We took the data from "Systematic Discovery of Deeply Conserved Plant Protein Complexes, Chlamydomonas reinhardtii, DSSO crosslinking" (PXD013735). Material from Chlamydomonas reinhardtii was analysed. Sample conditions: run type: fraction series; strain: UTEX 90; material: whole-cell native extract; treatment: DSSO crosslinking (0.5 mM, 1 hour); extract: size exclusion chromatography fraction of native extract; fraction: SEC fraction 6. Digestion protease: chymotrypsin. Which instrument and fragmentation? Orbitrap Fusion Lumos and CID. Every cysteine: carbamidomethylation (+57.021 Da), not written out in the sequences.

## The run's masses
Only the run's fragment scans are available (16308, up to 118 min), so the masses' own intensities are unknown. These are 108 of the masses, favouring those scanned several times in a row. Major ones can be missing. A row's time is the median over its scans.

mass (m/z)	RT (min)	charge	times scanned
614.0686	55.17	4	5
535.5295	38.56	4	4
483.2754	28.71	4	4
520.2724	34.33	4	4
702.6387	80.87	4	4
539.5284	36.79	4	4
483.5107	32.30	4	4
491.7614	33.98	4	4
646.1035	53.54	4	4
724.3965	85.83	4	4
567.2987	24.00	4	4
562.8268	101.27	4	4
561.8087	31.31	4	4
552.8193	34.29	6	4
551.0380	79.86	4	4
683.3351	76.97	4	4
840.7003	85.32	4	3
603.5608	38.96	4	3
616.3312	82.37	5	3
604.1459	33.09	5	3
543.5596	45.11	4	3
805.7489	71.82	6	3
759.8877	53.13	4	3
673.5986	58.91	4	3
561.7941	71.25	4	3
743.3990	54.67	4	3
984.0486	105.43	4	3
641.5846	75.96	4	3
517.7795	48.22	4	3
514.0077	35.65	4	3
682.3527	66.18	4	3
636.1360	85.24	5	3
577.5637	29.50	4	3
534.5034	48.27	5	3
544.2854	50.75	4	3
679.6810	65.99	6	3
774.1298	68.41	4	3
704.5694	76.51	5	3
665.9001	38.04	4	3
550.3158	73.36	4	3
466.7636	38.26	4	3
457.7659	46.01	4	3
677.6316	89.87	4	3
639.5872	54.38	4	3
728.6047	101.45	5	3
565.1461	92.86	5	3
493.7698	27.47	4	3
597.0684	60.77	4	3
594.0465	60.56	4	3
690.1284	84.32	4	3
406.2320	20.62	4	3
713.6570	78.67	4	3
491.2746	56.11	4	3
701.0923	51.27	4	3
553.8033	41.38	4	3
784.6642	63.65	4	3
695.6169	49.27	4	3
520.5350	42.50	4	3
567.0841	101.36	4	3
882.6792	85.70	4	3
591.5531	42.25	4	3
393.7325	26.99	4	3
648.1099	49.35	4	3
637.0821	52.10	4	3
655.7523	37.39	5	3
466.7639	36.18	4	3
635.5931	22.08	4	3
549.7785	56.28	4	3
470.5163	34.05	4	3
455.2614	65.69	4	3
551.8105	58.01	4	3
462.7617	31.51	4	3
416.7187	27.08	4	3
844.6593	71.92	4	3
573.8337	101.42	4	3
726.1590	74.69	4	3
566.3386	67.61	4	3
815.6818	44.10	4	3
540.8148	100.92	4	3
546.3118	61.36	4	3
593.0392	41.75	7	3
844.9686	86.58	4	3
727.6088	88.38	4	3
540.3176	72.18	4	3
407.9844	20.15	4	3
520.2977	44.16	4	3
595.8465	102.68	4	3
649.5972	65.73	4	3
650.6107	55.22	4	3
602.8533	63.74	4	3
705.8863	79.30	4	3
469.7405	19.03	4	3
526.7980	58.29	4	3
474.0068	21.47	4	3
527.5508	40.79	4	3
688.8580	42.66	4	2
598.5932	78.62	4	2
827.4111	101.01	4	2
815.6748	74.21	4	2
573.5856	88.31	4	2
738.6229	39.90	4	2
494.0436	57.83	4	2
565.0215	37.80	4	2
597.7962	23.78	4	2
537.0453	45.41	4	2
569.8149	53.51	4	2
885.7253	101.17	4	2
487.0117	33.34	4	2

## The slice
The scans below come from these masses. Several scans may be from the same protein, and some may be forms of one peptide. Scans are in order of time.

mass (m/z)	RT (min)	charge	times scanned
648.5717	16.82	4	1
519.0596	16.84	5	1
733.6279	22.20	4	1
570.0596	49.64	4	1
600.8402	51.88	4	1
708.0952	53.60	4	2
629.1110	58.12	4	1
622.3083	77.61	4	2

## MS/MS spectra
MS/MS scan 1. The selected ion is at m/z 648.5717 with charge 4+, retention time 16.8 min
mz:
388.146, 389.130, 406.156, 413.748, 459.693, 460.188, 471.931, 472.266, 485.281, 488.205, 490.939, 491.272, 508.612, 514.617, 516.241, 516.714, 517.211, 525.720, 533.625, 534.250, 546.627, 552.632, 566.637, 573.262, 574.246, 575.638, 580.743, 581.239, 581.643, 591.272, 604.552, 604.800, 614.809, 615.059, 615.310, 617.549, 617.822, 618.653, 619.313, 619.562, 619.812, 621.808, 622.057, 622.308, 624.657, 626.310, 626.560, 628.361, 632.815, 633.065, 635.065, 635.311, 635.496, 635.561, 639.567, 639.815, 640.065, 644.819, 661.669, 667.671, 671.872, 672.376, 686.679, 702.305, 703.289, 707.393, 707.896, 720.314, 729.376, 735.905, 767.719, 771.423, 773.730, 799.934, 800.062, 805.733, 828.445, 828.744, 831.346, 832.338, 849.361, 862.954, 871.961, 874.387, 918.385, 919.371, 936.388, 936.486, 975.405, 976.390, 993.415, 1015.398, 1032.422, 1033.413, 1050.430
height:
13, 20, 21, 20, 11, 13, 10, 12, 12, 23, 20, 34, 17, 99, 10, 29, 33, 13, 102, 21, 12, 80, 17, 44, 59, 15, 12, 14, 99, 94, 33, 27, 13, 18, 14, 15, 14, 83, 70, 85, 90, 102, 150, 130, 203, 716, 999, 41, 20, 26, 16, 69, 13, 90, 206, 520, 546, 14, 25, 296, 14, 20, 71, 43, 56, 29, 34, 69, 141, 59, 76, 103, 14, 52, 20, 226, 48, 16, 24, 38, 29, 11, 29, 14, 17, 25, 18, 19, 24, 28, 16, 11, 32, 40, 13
Sequence: KAREAAAKAASTVSAGAGGSEEGKDNSA 0.99
Labelled peaks: y4-H2O 388.15, y4-NH3 389.13, y4 406.16, b8++ 413.75, y9-H2O++ 459.69, y9-NH3++ 460.19, b15+++ 471.93, b15+++ M+1 472.27, b4 485.28, y10-H2O++ 488.21, b16+++ 490.94, b16+++ M+1 491.27, b17+++ 514.62, y5-H2O 516.24, y11-H2O++ 516.71, y11-NH3++ 517.21, y11++ 525.72, b18+++ 533.63, y5 534.25, b19+++ 552.63, y6-H2O 573.26, y6-NH3 574.25, y13-H2O++ 580.74, y13-NH3++ 581.24, b20+++ 581.64, y6 591.27, b21+++ 624.66, b13++ 628.36, b22+++ 667.67, b14++ 671.87, b14++ M+1 672.38, b23+++ 686.68, y7-H2O 702.31, y7-NH3 703.29, b15++ 707.39, b15++ M+1 707.90, y7 720.31, b24+++ 729.38, b16++ 735.91, b25+++ 767.72, b17++ 771.42, b18++ 799.93, b26+++ 805.73, b19++ 828.45, y8-H2O 831.35, y8-NH3 832.34, y8 849.36, b20-H2O++ 862.95, b20++ 871.96, y20-H2O++ 874.39, y9-H2O 918.39, y9-NH3 919.37, y9 936.39, b21++ 936.49, y10-H2O 975.41, y10-NH3 976.39, y10 993.42, y11-H2O 1032.42, y11-NH3 1033.41, y11 1050.43

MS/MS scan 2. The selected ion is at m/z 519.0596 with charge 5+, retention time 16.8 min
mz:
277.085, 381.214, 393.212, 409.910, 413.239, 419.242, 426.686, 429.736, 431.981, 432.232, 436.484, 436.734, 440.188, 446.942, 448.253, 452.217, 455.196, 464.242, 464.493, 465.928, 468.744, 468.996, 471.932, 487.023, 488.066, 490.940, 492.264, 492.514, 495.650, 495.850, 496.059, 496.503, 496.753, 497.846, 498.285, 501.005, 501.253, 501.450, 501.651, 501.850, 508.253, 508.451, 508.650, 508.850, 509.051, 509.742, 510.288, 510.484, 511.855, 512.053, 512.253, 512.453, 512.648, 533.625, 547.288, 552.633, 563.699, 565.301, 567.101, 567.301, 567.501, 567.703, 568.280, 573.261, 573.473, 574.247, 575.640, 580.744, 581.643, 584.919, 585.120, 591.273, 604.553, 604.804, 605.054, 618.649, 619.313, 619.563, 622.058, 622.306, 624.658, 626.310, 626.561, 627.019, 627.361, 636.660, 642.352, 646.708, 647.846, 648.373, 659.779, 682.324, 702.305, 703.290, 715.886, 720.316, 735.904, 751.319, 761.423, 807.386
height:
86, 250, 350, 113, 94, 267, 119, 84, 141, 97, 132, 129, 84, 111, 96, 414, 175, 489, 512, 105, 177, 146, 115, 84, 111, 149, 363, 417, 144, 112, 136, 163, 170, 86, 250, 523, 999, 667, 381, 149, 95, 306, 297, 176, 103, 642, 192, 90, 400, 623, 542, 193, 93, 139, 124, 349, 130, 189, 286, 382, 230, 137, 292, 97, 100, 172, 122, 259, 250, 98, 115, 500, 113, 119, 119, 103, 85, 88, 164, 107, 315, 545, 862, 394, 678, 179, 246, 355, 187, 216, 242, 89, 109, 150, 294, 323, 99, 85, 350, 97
The same neutral mass as scan 1, in a different charge state and at about the same time. Recurring here: that scan's b16++, b16+++, b18+++, b19+++, b20+++, b21+++, y6 and y7.
Sequence: KAREAAAKAASTVSAGAGGSEEGKDNSA 0.90
Labelled peaks: b13+++ 419.24, b14+++ 448.25, b15+++ 471.93, b16+++ 490.94, b18+++ 533.63, b19+++ 552.63, y6-H2O 573.26, y6-NH3 574.25, y13-H2O++ 580.74, b20+++ 581.64, y6 591.27, b21+++ 624.66, b6 627.36, y15-H2O++ 659.78, y7-H2O 702.31, y7-NH3 703.29, y7 720.32, b16++ 735.90

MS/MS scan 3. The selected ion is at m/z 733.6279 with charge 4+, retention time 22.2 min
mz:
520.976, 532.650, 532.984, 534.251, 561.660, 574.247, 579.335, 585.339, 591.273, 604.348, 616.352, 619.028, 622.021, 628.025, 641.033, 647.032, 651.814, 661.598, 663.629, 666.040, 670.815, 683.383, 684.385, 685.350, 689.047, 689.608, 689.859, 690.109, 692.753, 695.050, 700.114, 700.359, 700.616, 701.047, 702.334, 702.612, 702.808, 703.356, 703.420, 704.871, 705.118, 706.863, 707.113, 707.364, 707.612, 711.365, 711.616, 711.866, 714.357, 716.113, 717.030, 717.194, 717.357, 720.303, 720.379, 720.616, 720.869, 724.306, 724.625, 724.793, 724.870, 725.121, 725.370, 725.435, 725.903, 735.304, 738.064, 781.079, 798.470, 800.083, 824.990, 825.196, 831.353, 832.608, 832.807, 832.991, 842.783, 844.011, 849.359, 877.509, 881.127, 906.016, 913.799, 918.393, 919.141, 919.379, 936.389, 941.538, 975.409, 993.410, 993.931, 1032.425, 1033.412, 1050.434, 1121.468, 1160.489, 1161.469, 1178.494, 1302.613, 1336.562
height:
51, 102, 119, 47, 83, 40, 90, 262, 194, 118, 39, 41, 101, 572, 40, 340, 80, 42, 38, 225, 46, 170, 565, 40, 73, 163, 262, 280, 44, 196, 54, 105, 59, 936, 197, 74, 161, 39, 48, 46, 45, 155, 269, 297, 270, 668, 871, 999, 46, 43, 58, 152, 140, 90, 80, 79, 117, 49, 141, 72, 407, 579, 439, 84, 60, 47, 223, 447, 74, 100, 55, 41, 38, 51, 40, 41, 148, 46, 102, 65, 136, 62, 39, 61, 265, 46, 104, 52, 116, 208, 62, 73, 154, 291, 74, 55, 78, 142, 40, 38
Relative to scan 2, the neutral mass is about 340.22 Da heavier. Recurring here: scan 2's y6. Moved by the same mass, divided by the ion's charge: that scan's b13+++ to 532.65 (b16+++ here), b14+++ to 561.66 (b17+++ here), b15+++ to 585.34 (b18+++ here), b16++ to 906.02 (b19++ here), b16+++ to 604.35 (b19+++ here).
Sequence: RALKAREAAAKAASTVSAGAGGSEEGKDNSA 0.90
Labelled peaks: b16+++ 532.65, b16+++ M+1 532.98, y5 534.25, b17+++ 561.66, y6-NH3 574.25, b18+++ 585.34, y6 591.27, b19+++ 604.35, b20+++ 628.03, b21+++ 647.03, b22+++ 666.04, b23+++ 695.05, b24+++ 738.06, b25+++ 781.08, b16++ 798.47, b26+++ 800.08, y8-H2O 831.35, b27+++ 842.78, y8 849.36, b18++ 877.51, b28+++ 881.13, b19++ 906.02, b29+++ 919.14, y9 936.39, b20++ 941.54, y10-H2O 975.41, y10 993.41, y11-H2O 1032.43, y11-NH3 1033.41, y11 1050.43, y12 1121.47, y13-H2O 1160.49, y13-NH3 1161.47, y13 1178.49, y15 1336.56

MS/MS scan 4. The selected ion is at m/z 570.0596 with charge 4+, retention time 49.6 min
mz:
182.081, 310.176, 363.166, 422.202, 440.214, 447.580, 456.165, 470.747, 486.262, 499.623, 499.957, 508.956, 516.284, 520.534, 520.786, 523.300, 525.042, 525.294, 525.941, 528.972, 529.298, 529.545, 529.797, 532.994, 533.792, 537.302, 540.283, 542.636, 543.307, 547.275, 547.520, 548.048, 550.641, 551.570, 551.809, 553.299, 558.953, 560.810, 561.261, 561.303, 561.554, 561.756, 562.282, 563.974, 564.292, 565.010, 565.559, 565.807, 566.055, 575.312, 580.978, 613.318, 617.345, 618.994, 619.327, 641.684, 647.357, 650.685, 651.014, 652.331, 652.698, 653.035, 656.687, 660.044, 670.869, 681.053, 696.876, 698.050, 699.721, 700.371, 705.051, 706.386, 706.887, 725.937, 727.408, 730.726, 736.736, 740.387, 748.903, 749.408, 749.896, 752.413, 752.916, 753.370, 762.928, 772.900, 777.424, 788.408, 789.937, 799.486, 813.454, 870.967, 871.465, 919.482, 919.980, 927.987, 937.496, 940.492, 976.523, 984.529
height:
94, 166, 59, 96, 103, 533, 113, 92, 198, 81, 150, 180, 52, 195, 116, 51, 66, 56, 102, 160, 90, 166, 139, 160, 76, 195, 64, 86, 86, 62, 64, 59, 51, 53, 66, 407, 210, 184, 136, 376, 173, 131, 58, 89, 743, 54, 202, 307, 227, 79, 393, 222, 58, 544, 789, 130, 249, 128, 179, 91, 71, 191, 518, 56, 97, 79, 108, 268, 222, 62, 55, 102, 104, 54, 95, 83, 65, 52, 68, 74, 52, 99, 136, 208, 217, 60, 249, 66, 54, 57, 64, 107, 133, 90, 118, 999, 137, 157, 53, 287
Sequence: ANDKVTAGKARLDALTDNIKY 0.99
Labelled peaks: y1 182.08, y2 310.18, b13+++ 447.58, b15+++ 508.96, y4 537.30, b16+++ 542.64, precursor-H2O++++ 565.56, precursor-NH3++++ 565.81, precursor-NH3++++ M+1 566.06, b17+++ 580.98, b18+++ 618.99, b18+++ M+1 619.33, y5 652.33, b19+++ 656.69, b13++ 670.87, y12++ 696.88, y19+++ 698.05, b7 700.37, b14++ 706.39, b14++ M+1 706.89, y13-NH3++ 752.41, y13-NH3++ M+1 752.92, y6 753.37, b15++ 762.93, b16++ 813.45, b17++ 870.97, b17++ M+1 871.47, y8-H2O 919.48, b18++ 927.99, y8 937.50, b19++ 984.53

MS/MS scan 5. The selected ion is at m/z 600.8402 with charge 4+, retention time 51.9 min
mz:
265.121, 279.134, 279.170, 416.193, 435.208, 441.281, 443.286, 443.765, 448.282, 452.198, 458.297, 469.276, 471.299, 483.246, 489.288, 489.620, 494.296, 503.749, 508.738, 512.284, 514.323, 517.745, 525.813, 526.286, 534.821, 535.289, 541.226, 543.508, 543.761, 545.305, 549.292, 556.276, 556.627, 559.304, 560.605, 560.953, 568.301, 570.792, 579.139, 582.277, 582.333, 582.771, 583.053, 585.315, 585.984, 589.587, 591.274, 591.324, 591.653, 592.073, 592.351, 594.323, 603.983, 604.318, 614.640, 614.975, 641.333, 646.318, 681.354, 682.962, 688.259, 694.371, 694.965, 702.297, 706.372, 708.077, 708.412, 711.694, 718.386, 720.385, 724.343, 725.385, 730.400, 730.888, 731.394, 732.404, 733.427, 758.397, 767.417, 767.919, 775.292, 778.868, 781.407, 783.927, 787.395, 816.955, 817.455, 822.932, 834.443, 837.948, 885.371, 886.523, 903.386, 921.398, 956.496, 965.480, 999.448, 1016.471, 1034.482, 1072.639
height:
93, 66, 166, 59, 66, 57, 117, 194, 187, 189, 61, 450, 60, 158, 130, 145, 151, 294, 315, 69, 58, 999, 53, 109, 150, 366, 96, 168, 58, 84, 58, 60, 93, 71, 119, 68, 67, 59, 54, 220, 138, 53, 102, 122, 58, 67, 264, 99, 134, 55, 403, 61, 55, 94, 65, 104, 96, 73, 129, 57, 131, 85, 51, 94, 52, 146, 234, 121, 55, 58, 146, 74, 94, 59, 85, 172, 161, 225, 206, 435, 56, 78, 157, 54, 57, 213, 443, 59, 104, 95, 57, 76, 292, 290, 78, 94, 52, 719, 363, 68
Sequence: AKTIGGVVITVARPAKAGPNYGPY 0.75; none of these 0.25
Labelled peaks: y2 279.13, b5 471.30, y13++ 681.35, b22+++ 708.08, b22+++ M+1 708.41, y14++ 730.89, y14++ M+1 731.39, y15++ 781.41, y16++ 837.95

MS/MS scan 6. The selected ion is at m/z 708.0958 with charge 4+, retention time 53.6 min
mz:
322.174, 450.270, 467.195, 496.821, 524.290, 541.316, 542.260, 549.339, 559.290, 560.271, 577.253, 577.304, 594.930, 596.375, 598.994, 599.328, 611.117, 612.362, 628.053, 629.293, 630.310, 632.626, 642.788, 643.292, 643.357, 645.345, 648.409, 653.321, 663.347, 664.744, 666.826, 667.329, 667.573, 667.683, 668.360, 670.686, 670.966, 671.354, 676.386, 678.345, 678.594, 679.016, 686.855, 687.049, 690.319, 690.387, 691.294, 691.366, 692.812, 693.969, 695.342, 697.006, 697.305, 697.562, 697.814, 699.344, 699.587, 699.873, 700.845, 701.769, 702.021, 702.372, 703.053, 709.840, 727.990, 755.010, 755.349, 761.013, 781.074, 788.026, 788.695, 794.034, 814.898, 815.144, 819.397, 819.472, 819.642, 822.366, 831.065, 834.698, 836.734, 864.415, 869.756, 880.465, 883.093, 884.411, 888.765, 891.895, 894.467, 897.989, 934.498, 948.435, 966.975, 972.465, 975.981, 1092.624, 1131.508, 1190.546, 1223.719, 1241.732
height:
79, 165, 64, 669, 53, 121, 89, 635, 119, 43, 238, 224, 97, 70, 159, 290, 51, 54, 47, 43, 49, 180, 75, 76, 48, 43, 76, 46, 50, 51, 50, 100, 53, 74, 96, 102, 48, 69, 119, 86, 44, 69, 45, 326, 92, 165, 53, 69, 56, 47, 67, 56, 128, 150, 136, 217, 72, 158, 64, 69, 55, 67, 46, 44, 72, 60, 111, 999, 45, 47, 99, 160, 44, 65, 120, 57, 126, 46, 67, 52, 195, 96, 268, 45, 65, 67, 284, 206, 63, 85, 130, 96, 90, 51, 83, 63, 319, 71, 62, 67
Sequence: ASRAEAEAAIDHM[Oxidation]NNGQIDGNVVKVGF 0.90
Labelled peaks: y3 322.17, y4 450.27, y10++ 524.29, y5 549.34, b17+++ 594.93, b18+++ 632.63, y6 648.41, b19+++ 670.97, b21+++ 727.99, b22+++ 761.01, b23+++ 794.03, y8 819.47, b24+++ 836.73, y16-NH3++ 864.42, b25+++ 869.76, b26+++ 888.77, b17++ 891.90, y9 934.50, b18++ 948.44, b23++ 1190.55

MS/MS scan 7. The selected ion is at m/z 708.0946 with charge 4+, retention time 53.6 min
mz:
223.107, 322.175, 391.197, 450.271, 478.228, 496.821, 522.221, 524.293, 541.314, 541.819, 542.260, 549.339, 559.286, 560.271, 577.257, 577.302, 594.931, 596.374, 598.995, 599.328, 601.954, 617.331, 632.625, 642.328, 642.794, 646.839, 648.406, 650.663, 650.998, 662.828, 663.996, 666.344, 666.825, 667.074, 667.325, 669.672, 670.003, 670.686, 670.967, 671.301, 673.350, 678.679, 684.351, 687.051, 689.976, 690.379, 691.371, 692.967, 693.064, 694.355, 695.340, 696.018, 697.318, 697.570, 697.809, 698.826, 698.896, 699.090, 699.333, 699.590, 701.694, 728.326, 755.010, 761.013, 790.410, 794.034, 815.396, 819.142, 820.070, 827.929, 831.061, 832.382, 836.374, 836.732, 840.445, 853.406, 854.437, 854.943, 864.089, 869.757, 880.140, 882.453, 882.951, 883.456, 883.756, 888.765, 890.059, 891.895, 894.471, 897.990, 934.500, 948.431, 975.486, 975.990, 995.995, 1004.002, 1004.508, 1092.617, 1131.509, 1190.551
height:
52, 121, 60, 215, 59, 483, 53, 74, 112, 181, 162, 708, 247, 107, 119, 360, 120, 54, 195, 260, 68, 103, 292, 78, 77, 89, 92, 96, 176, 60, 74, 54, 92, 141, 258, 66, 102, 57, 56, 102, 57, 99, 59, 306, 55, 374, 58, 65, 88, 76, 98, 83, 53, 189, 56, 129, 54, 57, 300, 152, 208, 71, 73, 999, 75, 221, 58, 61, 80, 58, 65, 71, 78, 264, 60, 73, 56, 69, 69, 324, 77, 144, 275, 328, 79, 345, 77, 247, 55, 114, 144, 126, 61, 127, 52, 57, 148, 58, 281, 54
Same precursor as scan 6 and at about the same time. Shared peaks include scan 6's b25+++, b26+++, y3, y4, y5, y6, y9 and y10++.
Sequence: ASRAEAEAAIDHM[Oxidation]NNGQIDGNVVKVGF 0.90
Labelled peaks: y2 223.11, y3 322.18, y4 450.27, y10++ 524.29, y5 549.34, b17+++ 594.93, b18+++ 632.63, y6 648.41, b19+++ 670.97, b19+++ M+1 671.30, b20+++ 689.98, b7-H2O 697.32, b22+++ 761.01, b23+++ 794.03, b24+++ 836.73, b25+++ 869.76, b26+++ 888.77, b17++ 891.90, y9 934.50, b18++ 948.43, b23++ 1190.55

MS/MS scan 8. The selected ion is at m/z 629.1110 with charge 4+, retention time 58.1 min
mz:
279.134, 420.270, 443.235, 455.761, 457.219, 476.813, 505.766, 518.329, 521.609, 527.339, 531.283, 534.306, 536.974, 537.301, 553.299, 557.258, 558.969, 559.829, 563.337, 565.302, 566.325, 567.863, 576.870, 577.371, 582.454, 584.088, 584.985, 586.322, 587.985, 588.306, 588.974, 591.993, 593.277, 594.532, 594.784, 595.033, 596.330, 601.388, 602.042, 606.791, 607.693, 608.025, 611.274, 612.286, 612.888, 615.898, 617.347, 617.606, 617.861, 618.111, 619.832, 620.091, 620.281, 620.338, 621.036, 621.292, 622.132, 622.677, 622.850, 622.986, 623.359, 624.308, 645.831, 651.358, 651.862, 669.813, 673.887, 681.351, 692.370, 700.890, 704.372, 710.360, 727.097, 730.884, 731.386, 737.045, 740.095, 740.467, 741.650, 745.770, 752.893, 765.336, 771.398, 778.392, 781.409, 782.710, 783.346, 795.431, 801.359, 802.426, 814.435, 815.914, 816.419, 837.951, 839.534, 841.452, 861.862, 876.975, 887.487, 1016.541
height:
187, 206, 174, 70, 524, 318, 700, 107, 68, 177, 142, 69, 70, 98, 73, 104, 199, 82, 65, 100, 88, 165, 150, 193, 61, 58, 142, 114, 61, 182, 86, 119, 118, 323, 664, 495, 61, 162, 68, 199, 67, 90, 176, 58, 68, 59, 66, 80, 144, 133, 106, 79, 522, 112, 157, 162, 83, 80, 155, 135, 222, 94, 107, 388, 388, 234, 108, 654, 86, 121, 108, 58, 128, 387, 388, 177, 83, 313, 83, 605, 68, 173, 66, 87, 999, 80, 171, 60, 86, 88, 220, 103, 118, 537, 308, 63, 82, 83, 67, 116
Sequence: LAKTIGGVVITVARPAKAGPNYGPY 0.90
Labelled peaks: y2 279.13, b9++ 420.27, b10++ 476.81, b11-H2O++ 518.33, b11++ 527.34, y16+++ 558.97, b12-H2O++ 567.86, b12++ 576.87, b12++ M+1 577.37, y17+++ 591.99, b19+++ 602.04, y12++ 645.83, y13++ 681.35, y14++ 730.88, y14++ M+1 731.39, b8 740.47, b23+++ 745.77, y15++ 781.41, y16++ 837.95, b9 839.53, y17++ 887.49

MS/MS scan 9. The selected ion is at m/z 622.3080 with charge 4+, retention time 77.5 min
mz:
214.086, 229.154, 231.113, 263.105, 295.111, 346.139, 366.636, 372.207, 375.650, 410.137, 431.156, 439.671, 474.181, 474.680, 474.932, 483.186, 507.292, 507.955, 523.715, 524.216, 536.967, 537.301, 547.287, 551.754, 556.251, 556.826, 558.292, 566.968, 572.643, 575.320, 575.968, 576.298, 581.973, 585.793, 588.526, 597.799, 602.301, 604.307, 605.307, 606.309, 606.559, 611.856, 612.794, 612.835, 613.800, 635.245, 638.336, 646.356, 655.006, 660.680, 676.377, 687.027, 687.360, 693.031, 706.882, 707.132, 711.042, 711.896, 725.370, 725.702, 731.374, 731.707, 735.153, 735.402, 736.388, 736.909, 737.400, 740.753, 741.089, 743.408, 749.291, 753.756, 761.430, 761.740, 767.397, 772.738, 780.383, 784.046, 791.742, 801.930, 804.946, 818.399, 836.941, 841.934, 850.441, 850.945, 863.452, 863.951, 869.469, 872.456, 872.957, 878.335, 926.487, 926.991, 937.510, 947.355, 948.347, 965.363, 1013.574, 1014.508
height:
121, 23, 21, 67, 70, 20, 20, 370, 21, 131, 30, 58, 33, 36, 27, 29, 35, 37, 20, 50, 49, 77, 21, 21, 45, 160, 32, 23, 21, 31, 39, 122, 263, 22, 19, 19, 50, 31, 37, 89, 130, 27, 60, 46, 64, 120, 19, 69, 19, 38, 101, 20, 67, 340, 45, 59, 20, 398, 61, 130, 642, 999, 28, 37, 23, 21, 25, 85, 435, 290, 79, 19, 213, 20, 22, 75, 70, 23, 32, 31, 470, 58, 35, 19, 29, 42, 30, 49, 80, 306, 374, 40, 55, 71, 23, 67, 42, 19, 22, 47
Sequence: FM[Oxidation]DPQNESVAEQLREKVRFF 0.99
Labelled peaks: b2-CH4SO 231.11, b2 295.11, b3-CH4SO 346.14, b3 410.14, y11+++ 474.93, y12+++ 507.96, y13+++ 536.97, y13+++ M+1 537.30, precursor-CH4SO++++ 606.31, precursor-CH4SO++++ M+1 606.56, y9++ 611.86, b5 635.25, y16+++ 660.68, y10++ 676.38, y17+++ 693.03, y11++ 711.90, y18+++ 731.37, y18+++ M+1 731.71, b6 749.29, y12++ 761.43, y19+++ 780.38, y13++ 804.95, y14++ 869.47, b7 878.34, y15++ 926.49, y15++ M+1 926.99, b8-H2O 947.36, b8-NH3 948.35, b8 965.36

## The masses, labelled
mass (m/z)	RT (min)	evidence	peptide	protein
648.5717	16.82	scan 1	KAREAAAKAASTVSAGAGGSEEGKDNSA	ALB3.2
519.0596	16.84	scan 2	KAREAAAKAASTVSAGAGGSEEGKDNSA	ALB3.2
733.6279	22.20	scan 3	RALKAREAAAKAASTVSAGAGGSEEGKDNSA	ALB3.2
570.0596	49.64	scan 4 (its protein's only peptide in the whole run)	ANDKVTAGKARLDALTDNIKY	Hydroxyproline-rich cell wall protein (A0A2K3CSD6) (rests on one peptide)
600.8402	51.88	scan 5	AKTIGGVVITVARPAKAGPNYGPY (uncertain)	Flagellar associated protein (A0A2K3D6N5), if the peptide is right
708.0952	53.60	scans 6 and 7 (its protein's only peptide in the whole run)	ASRAEAEAAIDHM[Oxidation]NNGQIDGNVVKVGF	RRM domain-containing protein (A0A2K3DWM9) (rests on one peptide)
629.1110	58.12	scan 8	LAKTIGGVVITVARPAKAGPNYGPY	Flagellar associated protein (A0A2K3D6N5)
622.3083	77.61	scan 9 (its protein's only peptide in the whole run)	FM[Oxidation]DPQNESVAEQLREKVRFF	Uncharacterized protein (A8ILP2) (rests on one peptide)

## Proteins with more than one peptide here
- Scans 1, 2 and 3: 2 peptides of Inner membrane ALBINO3-like protein 2, chloroplastic (ALB3.2, Q8LKI3). These scans cover residues 392-422 of its 422 residues.